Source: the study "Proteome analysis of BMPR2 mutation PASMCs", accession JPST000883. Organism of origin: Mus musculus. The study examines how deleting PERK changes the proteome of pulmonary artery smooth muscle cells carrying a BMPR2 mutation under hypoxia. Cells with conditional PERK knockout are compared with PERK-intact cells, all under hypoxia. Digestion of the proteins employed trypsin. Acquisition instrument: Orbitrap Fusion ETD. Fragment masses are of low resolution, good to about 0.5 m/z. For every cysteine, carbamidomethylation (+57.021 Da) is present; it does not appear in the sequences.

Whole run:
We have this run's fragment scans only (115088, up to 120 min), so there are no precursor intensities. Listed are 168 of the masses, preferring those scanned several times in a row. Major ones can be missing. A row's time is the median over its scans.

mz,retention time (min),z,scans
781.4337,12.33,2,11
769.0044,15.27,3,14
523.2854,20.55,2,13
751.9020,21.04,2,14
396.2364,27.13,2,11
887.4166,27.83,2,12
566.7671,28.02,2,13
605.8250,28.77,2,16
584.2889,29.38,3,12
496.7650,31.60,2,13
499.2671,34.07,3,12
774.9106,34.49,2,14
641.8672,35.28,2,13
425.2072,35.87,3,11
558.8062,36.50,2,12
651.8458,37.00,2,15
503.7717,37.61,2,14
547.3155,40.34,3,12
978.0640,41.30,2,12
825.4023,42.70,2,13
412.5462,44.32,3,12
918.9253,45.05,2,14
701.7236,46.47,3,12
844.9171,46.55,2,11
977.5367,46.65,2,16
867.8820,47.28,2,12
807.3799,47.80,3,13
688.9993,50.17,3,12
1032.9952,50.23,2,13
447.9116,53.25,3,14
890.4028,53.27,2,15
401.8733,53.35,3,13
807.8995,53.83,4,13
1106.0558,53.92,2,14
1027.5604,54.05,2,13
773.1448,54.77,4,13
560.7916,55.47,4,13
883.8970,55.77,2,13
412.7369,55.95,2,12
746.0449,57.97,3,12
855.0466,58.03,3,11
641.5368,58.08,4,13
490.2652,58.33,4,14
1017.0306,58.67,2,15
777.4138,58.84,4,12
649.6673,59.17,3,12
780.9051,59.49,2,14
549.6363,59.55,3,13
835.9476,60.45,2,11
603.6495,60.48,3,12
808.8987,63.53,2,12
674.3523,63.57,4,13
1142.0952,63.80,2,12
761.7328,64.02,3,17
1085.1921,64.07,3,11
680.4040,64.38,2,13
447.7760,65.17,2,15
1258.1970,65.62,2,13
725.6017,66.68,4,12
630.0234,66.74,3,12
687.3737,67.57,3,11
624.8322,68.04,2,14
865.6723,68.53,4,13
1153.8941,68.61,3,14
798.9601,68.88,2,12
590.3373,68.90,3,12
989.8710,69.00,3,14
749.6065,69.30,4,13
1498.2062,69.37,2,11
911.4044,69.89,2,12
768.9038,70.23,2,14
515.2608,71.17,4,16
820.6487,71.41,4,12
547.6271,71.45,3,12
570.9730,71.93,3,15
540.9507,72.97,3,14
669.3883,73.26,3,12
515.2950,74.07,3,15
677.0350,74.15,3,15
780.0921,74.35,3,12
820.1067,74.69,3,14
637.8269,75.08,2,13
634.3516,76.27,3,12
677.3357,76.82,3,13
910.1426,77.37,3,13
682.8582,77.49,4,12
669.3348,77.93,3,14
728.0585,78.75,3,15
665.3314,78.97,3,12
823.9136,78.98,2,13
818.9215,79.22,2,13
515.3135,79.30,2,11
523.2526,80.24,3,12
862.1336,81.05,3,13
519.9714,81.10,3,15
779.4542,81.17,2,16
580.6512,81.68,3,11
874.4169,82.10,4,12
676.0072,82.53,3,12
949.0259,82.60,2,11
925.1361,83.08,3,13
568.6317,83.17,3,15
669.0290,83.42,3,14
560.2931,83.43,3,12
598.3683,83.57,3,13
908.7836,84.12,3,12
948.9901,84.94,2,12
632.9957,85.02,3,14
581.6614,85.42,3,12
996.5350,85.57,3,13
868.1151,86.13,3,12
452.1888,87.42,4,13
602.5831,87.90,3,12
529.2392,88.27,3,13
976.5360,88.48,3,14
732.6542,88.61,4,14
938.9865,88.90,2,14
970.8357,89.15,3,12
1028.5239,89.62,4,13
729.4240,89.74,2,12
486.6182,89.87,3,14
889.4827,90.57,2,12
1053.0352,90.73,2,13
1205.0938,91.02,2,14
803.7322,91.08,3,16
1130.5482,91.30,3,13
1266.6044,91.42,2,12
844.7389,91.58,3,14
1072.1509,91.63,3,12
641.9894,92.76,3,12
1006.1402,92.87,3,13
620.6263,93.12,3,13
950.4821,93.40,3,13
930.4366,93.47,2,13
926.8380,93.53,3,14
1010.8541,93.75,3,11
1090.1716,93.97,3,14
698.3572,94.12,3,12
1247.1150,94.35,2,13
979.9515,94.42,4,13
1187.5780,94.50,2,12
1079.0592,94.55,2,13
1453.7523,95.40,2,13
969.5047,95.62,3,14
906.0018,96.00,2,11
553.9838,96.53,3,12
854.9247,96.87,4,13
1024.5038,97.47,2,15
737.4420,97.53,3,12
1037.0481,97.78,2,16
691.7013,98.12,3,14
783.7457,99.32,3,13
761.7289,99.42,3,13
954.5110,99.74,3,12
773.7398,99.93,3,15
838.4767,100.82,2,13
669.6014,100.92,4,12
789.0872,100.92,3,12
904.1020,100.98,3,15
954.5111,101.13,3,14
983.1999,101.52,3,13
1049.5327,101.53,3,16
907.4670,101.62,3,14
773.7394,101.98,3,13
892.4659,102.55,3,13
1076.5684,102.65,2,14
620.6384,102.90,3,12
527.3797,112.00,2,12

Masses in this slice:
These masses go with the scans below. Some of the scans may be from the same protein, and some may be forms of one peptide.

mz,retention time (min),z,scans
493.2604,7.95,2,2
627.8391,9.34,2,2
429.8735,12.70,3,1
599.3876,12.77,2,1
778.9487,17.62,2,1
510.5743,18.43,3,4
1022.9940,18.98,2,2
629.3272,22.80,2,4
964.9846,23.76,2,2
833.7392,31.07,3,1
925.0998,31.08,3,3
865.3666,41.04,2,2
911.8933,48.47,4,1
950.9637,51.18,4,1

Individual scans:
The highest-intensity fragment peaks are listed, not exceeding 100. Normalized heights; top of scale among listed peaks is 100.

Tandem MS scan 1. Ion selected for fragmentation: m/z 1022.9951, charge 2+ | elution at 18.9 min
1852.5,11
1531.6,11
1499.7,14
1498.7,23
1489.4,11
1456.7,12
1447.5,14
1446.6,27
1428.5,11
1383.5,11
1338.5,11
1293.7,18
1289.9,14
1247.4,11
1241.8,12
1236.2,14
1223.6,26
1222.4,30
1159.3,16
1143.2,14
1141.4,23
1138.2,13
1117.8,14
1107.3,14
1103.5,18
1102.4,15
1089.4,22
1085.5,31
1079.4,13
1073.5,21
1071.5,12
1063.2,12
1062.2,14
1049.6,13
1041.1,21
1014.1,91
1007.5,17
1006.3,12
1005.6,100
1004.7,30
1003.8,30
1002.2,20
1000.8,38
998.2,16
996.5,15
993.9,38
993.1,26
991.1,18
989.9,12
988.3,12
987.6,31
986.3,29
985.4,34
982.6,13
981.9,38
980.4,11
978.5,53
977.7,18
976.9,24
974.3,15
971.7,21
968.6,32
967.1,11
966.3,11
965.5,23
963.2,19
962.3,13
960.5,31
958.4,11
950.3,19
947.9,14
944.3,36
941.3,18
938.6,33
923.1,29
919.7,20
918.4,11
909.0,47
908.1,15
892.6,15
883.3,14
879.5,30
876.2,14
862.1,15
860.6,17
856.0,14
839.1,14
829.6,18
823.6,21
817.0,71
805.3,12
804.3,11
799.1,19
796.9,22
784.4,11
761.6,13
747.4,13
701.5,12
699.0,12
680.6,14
What each peak is: 1014.1 precursor-18^2, 817.0 y16^2, 960.5 b9, 987.6 y19^2, 1085.5 y11, 1222.4 y12, 1446.6 y14, 1223.6 y12 isotope, 1141.4 b12-18, 1498.7 b15, 1159.3 b12, 1102.4 b11, 1447.5 y14 isotope, 1499.7 b15 isotope, 805.3 b8-18, 1383.5 b14
Top candidate: ALLDGESHHAAGSHDTALSR
Estimated confidence: very high

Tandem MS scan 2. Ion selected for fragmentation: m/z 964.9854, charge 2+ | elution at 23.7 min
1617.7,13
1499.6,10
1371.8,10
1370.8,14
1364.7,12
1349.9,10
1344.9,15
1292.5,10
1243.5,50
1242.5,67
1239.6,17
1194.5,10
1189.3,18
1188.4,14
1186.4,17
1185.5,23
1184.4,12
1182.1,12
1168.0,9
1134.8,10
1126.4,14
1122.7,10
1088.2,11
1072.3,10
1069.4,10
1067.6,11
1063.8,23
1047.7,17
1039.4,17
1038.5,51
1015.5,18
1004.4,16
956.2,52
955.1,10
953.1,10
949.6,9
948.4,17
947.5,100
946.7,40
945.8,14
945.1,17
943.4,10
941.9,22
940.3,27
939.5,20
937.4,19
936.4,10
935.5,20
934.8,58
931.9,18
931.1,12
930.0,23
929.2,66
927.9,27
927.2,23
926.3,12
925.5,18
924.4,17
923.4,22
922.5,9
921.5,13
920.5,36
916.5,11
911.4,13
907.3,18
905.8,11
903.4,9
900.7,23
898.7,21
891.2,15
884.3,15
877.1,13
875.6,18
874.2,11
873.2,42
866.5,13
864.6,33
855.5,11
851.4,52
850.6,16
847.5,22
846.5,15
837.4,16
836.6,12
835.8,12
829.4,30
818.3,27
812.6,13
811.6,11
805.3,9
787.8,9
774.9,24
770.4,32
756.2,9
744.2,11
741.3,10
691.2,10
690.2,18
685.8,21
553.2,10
What each peak is: 1242.5 y11, 929.2 y17^2, 956.2 precursor-18^2, 1038.5 y9, 1243.5 y11 isotope, 873.2 y16^2, 829.4 y15^2, 818.3 y7, 1185.5 y10, 690.2 y6, 1039.4 y9 isotope, 1186.4 y10 isotope, 1239.6 b12, 1370.8 y12, 1617.7 b16, 744.2 b8, 1371.8 y12 isotope, 1499.6 y13, 691.2 y6 isotope
Top candidate: ALSTGEKGFGYKGSSFHR
Estimated confidence: very high

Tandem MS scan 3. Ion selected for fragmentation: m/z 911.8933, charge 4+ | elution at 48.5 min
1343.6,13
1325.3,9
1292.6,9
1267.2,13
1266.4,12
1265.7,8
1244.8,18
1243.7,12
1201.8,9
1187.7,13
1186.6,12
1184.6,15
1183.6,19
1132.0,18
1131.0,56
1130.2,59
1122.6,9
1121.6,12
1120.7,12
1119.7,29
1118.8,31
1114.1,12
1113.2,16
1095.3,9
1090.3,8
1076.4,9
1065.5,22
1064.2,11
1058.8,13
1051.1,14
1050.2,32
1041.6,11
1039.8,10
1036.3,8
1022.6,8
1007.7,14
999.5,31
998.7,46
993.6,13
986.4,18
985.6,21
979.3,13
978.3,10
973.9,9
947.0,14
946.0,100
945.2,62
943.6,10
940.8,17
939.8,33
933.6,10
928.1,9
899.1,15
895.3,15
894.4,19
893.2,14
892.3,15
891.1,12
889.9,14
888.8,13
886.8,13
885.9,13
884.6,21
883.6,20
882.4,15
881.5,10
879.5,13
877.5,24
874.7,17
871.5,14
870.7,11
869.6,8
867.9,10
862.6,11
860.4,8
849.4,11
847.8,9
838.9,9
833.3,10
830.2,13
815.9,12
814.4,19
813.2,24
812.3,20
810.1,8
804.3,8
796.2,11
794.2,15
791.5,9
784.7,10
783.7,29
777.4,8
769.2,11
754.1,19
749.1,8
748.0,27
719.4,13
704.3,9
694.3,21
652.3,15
What each peak is: 945.2 y24^3, 1130.2 y19^2, 998.7 y25^3, 939.8 y8, 1050.2 y18^2, 1118.8 y28^3, 985.6 y17^2, 812.3 b6, 940.8 y8 isotope, 652.3 b5, 1186.6 y20^2, 1243.7 y21^2, 928.1 y16^2, 1325.3 y22^2
Top candidate: YQCSLCPSYNICEDCEAGPYTHDTNHVLLK
Estimated confidence: very high

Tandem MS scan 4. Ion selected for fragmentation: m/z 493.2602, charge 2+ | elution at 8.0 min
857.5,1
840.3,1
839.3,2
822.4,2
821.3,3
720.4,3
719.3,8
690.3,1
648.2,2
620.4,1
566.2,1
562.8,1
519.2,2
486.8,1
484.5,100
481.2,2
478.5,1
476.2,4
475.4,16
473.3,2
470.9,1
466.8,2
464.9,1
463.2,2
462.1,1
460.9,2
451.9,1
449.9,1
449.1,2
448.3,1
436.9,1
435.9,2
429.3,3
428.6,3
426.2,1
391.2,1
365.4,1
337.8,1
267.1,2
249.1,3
What each peak is: 484.5 precursor-18^2, 719.3 y6, 821.3 b7-18, 720.4 y6 isotope, 428.6 y7^2, 249.1 b2-18, 267.1 b2, 449.1 b4-18
Top candidate: EHAEKLMK
Estimated confidence: very high

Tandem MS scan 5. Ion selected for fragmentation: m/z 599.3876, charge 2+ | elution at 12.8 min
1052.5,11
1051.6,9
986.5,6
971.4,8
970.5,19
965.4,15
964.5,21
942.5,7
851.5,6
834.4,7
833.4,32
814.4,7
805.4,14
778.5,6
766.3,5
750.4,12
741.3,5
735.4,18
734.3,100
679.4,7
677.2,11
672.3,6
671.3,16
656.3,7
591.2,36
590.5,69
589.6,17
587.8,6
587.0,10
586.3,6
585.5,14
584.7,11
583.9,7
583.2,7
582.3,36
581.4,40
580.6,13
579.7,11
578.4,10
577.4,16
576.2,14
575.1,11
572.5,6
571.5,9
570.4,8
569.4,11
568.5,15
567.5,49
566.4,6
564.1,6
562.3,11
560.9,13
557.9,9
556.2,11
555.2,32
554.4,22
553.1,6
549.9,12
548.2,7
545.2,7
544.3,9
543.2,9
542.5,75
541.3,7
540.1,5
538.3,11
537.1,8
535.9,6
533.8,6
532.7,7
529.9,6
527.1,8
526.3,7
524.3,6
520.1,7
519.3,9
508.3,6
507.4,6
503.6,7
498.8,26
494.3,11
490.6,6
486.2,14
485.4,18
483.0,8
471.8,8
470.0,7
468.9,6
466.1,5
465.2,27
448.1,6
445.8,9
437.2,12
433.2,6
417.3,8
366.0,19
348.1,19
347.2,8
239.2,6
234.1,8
What each peak is: 590.5 precursor-18^2, 591.2 precursor-17^2, 964.5 b9, 965.4 b9 isotope, 580.6 b5, 750.4 b7, 549.9 y10^2, 562.3 b5-18, 1051.6 b10, 519.3 y5, 234.1 y2, 347.2 y3, 942.5 y9, 679.4 b6, 814.4 y8, 851.5 b8, 448.1 y4, 239.2 b2-17
Top candidate: VRKPVVATISK
Estimated confidence: very high

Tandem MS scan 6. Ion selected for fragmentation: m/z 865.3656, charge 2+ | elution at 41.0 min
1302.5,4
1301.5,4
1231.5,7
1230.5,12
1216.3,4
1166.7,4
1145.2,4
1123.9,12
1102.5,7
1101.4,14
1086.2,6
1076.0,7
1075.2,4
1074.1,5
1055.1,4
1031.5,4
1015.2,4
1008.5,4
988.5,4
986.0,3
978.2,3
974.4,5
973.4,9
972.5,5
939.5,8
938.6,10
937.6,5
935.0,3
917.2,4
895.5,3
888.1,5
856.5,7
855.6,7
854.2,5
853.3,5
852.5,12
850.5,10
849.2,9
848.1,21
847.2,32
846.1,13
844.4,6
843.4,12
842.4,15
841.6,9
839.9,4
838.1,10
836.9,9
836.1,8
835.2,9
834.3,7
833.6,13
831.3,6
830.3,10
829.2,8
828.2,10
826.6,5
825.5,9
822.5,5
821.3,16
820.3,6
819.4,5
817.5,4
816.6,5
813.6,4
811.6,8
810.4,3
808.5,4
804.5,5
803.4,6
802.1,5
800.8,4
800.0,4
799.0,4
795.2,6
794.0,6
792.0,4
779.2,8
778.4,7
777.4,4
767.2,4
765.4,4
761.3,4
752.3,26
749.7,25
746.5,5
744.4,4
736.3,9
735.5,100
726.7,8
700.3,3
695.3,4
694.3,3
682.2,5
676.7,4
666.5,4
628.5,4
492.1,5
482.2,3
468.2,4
What each peak is: 735.5 y13^2, 842.4 y7, 1101.4 y9, 1230.5 y10, 973.4 y8, 1102.5 y9 isotope, 1231.5 y10 isotope, 682.2 y6, 974.4 y8 isotope, 1301.5 y11, 1302.5 y11 isotope, 482.2 b5-18
Top candidate: EMPAAEQMCFETSAK
Estimated confidence: very high

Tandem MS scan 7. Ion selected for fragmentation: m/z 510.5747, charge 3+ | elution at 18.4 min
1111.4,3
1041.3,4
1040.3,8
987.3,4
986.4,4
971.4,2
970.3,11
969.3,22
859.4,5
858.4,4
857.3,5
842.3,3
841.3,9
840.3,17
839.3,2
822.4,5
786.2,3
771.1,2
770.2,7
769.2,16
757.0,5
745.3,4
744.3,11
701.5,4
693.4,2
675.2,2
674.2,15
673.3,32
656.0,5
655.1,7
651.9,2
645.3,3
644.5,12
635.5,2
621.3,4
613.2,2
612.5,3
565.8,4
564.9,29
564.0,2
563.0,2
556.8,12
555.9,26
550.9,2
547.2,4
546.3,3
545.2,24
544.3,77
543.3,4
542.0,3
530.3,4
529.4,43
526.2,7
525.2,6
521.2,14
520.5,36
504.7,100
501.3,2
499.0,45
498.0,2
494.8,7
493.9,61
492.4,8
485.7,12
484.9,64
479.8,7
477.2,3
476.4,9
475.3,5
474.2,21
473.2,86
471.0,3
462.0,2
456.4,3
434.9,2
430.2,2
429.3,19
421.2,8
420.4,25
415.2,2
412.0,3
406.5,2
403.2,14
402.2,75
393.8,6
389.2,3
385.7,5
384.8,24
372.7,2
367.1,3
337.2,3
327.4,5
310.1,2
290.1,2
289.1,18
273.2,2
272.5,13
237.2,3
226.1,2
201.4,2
What each peak is: 504.7 precursor-18^3, 473.2 y4, 544.3 y5, 402.2 y3, 493.9 b8^2, 529.4 b9^2, 520.5 b9-18^2, 673.3 y6, 564.9 b10^2, 555.9 b10-18^2, 420.4 b7-18^2, 384.8 b6-18^2, 545.2 y5 isotope, 969.3 b8-17, 474.2 y4 isotope, 429.3 b7^2, 289.1 y2, 840.3 b7-17, 674.2 y6 isotope, 403.2 y3 isotope, 272.5 b4^2 or y5^2, 644.5 y11^2, 744.3 y7, 970.3 b8-17 isotope, 841.3 b7-17 isotope, 393.8 b6^2, 525.2 b4-18, 857.3 b7, 859.4 y8, 745.3 y7 isotope, 986.4 b8, 621.3 b11^2, 543.3 b4, 858.4 b7 isotope, 337.2 y6^2, 786.2 b6
Top candidate: QNYHQDAEAAINR
Estimated confidence: very high

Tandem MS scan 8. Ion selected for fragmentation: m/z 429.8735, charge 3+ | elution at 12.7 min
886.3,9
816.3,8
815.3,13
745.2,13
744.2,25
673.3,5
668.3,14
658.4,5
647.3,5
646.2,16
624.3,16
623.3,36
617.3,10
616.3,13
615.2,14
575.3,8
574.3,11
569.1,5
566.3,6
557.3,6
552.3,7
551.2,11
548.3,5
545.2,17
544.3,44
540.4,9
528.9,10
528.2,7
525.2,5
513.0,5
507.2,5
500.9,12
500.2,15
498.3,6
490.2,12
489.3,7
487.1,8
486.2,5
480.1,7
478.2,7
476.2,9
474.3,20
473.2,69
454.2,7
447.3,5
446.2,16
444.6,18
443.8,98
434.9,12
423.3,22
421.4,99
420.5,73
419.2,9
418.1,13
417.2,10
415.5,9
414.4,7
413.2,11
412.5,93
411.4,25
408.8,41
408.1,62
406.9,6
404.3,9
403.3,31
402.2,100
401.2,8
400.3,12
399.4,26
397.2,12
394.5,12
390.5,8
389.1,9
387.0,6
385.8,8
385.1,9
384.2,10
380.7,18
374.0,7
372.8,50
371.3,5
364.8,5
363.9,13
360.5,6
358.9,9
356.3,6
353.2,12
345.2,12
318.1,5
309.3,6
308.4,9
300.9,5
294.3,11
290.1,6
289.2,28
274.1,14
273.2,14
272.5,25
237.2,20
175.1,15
Relative to scan 7, this peptide measures about 242.10 Da lighter. The peaks in common include that scan's y2, y3, y4, y5 and y6. Shifted by that mass, divided by the ion's charge: scan 7's b7 to 615.2 (b5 here), b7^2 to 308.4 (b5^2 here), b8 to 744.2 (b6 here), b9^2 to 408.1 (b7^2 here), b10^2 to 443.8 (b8^2 here).
What each peak is: 402.2 y3, 443.8 b8^2, 473.2 y4, 408.1 b7^2, 372.8 y7^2 or b6^2, 544.3 y5, 403.3 y3 isotope, 289.2 y2, 744.2 b6, 474.3 y4 isotope, 545.2 y5 isotope, 500.2 b9^2, 175.1 y1, 615.2 b5, 745.2 b6 isotope, 815.3 b7, 384.2 y3-18, 308.4 b5^2, 886.3 b8, 816.3 b7 isotope, 557.3 b10^2, 673.3 y6
Top candidate: YHQDAEAAINR
Estimated confidence: very high

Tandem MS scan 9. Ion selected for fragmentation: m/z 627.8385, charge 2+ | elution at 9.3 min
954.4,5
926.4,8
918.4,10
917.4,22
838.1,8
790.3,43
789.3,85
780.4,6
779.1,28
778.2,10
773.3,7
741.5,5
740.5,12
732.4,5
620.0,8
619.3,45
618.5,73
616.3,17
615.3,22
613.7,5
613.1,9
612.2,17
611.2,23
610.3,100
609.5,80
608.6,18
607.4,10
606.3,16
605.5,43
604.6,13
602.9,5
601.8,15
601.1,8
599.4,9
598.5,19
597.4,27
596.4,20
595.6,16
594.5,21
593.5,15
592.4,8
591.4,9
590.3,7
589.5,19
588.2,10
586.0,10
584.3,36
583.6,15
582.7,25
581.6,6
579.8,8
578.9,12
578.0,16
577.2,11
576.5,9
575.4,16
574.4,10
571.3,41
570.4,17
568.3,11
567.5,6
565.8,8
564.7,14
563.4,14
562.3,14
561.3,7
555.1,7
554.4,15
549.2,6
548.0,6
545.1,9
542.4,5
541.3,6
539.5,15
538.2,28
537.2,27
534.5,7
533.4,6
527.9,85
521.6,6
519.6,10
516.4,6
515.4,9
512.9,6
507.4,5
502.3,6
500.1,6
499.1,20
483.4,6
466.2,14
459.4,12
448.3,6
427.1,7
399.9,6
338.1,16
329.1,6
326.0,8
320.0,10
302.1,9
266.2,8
What each peak is: 789.3 y7, 527.9 y9^2, 618.5 precursor-18^2, 790.3 y7 isotope, 571.3 y10^2, 917.4 y8, 338.1 b3, 466.2 b4, 918.4 y8 isotope, 320.0 b3-18, 926.4 b8, 448.3 b4-18, 329.1 y3, 732.4 y6
Top candidate: LSHKGQQFGPR
Estimated confidence: very high

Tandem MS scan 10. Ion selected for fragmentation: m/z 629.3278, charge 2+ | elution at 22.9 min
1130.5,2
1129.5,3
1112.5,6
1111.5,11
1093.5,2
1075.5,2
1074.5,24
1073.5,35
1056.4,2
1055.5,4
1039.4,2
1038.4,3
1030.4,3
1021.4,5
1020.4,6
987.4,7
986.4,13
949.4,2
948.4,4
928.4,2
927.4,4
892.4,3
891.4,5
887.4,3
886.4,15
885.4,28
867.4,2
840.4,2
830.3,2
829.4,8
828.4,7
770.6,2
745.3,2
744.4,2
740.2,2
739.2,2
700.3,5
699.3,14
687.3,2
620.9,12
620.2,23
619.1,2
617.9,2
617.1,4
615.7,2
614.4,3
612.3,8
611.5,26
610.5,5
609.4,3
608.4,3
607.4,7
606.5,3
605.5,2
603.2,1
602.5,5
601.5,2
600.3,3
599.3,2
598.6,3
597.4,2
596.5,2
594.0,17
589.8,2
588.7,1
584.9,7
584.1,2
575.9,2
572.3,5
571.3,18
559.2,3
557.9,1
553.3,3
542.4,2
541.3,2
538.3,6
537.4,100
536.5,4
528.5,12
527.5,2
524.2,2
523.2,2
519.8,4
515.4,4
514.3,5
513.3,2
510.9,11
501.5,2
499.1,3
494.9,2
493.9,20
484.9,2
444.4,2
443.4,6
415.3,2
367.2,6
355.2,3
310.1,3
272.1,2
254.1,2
Relative to scan 2, the neutral mass is about 671.32 Da lighter. Recurring here: scan 2's b8. Shifted by that mass: scan 2's y9 to 367.2 (y3 here), y10 to 514.3 (y4 here), y11 to 571.3 (y5 here), y12 to 699.3 (y6 here), y13 to 828.4 (y7 here).
What each peak is: 537.4 y10^2, 1073.5 y10, 885.4 y8, 1074.5 y10 isotope, 620.2 precursor-18^2, 493.9 y9^2, 571.3 y5, 594.0 y11^2, 886.4 y8 isotope, 699.3 y6, 986.4 y9, 528.5 y10-18^2, 1111.5 b11, 987.4 y9 isotope, 828.4 y7, 1112.5 b11 isotope, 367.2 y3, 700.3 y6 isotope, 891.4 b9, 572.3 y5 isotope, 514.3 y4, 948.4 b10, 1055.5 y10-18, 892.4 b9 isotope, 310.1 y2, 355.2 b4-18, 553.3 y5-18, 559.2 b6, 949.4 b10 isotope, 744.4 b8, 272.1 b3
Top candidate: ALSTGEKGFGYK
Estimated confidence: very high

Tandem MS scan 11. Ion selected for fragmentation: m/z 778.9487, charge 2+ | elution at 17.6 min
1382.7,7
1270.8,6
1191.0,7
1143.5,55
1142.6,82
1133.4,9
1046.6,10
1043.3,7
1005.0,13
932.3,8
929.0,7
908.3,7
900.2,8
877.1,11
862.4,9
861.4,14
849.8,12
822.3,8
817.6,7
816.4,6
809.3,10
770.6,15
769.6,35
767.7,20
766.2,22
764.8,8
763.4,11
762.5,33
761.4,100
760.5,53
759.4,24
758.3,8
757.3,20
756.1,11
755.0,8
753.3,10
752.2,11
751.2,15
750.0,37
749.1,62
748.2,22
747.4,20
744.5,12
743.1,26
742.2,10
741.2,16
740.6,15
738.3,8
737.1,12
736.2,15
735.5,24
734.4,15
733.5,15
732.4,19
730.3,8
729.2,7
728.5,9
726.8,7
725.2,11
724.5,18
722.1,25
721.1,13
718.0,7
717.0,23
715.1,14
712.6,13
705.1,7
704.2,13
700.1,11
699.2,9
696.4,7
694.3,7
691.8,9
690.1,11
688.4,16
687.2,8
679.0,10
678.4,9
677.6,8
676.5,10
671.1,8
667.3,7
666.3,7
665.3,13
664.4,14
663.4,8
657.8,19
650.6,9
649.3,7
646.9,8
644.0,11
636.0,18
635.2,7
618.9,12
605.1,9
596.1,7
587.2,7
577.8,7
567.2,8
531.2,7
What each peak is: 1142.6 y10, 1143.5 y10 isotope, 769.6 precursor-18^2, 636.0 y11^2, 724.5 y6, 861.4 y7, 700.1 y12^2, 728.5 y13^2, 678.4 b7-18, 862.4 y7 isotope, 696.4 b7, 1382.7 b13, 1270.8 y11, 816.4 b8-17
Top candidate: TGKKPLAHYSSLVR
Estimated confidence: high

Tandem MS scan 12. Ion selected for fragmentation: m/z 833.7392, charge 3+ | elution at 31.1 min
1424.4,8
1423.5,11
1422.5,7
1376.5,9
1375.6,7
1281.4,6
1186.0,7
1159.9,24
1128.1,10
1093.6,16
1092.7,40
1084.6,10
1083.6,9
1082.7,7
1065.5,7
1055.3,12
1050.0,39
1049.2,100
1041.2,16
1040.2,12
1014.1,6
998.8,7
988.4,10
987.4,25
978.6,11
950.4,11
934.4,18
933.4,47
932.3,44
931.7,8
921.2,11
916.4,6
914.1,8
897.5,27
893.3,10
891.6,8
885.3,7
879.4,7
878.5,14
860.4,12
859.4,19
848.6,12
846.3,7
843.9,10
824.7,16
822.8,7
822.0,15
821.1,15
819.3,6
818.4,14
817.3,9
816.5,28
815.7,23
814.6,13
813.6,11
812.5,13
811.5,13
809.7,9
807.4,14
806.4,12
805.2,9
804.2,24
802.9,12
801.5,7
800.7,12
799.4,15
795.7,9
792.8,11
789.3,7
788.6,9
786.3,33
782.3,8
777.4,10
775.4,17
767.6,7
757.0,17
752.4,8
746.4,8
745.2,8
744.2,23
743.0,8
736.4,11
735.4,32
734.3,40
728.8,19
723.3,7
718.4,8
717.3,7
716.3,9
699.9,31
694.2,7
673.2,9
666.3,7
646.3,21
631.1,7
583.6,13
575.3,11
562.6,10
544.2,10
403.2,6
Relative to scan 7, this peptide measures about 969.49 Da heavier. The peaks in common include that scan's y5, y6, y7 and y8. Shifted by that mass, divided by the ion's charge: scan 7's b6^2 to 878.5 (b15^2 here), b7^2 to 914.1 (b16^2 here), b8^2 to 978.6 (b17^2 here), b9^2 to 1014.1 (b18^2 here).
What each peak is: 1049.2 y18^2, 1092.7 y19^2, 786.3 y21^3, 699.9 y18^3, 987.4 y9, 744.2 y7, 859.4 y8, 757.0 b13^2, 821.1 b14^2, 878.5 b15^2, 860.4 y8 isotope, 978.6 b17^2, 544.2 y5, 988.4 y9 isotope, 1128.1 y20^2, 893.3 y15^2, 673.2 y6, 745.2 y7 isotope, 914.1 b16^2, 1375.6 b12, 1014.1 b18^2, 403.2 b4
Top candidate: (ac)-TTASPSQVRQNYHQDAEAAINR
Estimated confidence: very high

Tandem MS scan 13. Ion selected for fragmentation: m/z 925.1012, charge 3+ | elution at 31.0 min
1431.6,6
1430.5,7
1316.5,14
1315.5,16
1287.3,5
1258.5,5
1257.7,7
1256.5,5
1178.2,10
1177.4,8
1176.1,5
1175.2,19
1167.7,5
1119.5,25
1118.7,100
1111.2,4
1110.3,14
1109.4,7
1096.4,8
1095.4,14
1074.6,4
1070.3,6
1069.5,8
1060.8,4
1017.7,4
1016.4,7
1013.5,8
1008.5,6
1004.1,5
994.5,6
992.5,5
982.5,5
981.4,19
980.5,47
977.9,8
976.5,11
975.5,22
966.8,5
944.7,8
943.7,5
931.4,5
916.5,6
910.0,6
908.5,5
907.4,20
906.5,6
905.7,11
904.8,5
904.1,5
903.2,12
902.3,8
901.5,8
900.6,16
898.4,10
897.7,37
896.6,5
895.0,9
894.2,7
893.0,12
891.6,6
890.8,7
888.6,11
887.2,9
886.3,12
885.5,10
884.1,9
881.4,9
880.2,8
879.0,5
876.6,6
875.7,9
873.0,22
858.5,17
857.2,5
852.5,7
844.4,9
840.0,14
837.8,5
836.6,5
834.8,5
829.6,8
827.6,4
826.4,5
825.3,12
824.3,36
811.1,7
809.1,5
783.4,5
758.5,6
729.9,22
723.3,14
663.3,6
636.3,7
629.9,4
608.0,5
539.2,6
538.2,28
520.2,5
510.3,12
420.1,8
What each peak is: 1118.7 y20^2, 980.5 y9, 897.7 b16^2, 824.3 y7, 538.2 b5, 975.5 b18^2, 729.9 b13^2, 981.4 y9 isotope, 1175.2 y21^2, 858.5 y23^3, 1315.5 y12, 1316.5 y12 isotope, 723.3 y6, 840.0 b15^2, 1095.4 y10, 510.3 a5, 825.3 y7 isotope, 888.6 b16-18^2, 885.5 b8, 844.4 y15^2, 420.1 y3, 944.7 y17^2, 1096.4 y10 isotope, 1013.5 y18^2, 1430.5 y13, 636.3 y5, 758.5 b14^2, 539.2 b5 isotope, 1431.6 y13 isotope, 520.2 b5-18
Top candidate: SLSHLPLHSNKEDGYDGVTSTDNMR
Estimated confidence: very high

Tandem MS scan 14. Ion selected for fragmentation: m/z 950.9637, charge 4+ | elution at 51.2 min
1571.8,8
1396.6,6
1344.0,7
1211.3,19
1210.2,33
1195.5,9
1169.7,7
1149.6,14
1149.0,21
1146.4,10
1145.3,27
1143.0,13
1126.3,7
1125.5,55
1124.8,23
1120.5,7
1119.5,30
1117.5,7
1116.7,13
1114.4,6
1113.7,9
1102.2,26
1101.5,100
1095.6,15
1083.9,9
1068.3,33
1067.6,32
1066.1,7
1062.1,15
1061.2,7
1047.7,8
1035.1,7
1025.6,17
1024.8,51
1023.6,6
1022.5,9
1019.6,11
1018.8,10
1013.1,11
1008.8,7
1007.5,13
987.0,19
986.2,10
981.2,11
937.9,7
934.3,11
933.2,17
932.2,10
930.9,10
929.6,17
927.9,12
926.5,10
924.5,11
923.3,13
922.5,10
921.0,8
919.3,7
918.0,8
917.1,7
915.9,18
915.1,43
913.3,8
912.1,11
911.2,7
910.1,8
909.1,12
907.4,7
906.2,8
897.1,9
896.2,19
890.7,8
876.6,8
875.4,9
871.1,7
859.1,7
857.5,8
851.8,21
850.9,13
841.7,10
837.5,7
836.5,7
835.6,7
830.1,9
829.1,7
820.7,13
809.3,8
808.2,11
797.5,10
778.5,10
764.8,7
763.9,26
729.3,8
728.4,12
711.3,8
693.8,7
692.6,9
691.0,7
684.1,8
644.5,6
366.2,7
What each peak is: 1101.5 y32^3, 1024.8 y19^2 or y30^3, 915.1 y27^3, 1068.3 y20^2, 1067.6 y31^3, 1145.3 y22^2, 763.9 y22^3, 820.7 y24^3, 923.3 y8, 1116.7 y21^2, 728.4 y14^2, 808.2 y7, 1195.5 b13-17, 1022.5 y9, 711.3 b8-18, 1023.6 y9 isotope, 644.5 y12^2
Top candidate: LGDAAATENNTGPEAVGPSRPLPEAPHGAVDSGMLWSK as its M+1 isotope
Estimated confidence: moderate
Close rivals: LGDAAATENN(deam)TGPEAVGPSRPLPEAPHGAVDSGMLWSK (very low); LGDAAATEN(deam)NTGPEAVGPSRPLPEAPHGAVDSGMLWSK (very low)

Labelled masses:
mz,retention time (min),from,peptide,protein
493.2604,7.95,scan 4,EHAEKLMK,Fth1 (or a close relative)
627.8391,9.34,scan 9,LSHKGQQFGPR,Nbr1
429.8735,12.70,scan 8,YHQDAEAAINR,Fth1
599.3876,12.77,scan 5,VRKPVVATISK,Slc7a11
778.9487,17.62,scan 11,TGKKPLAHYSSLVR,Nbr1
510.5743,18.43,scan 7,QNYHQDAEAAINR,Fth1
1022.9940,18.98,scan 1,ALLDGESHHAAGSHDTALSR,Sh3pxd2b
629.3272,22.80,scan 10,ALSTGEKGFGYK,Ppia
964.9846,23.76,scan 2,ALSTGEKGFGYKGSSFHR,Ppia
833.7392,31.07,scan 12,(ac)-TTASPSQVRQNYHQDAEAAINR,Fth1
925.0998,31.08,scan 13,SLSHLPLHSNKEDGYDGVTSTDNMR,Tmem106b
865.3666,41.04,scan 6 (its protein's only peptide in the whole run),EMPAAEQMCFETSAK,Rab20 (rests on one peptide)
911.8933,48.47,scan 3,YQCSLCPSYNICEDCEAGPYTHDTNHVLLK,Nbr1
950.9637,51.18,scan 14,LGDAAATENNTGPEAVGPSRPLPEAPHGAVDSGMLWSK as its M+1 isotope (modification uncertain),Sh3pxd2b

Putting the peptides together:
- Scans 1 and 14: 2 peptides of SH3 and PX domain-containing protein 2B (Sh3pxd2b, A2AAY5). These scans cover residues 449-486 and 676-695 of its 908 residues.
- Scans 2 and 10: 2 peptides of Peptidyl-prolyl cis-trans isomerase A (Ppia, P17742). These scans cover residues 38-55 of its 164 residues.
- Scans 3, 9 and 11: 3 peptides of Next to BRCA1 gene 1 protein (Nbr1, P97432). These scans cover residues 107-120, 230-259 and 462-472 of its 988 residues.
- Scans 4, 7, 8 and 12: 4 peptides of Ferritin heavy chain (Fth1, P09528). These scans cover residues 2-23 and 65-72 of its 182 residues. 1 of the peptides could also come from a close relative.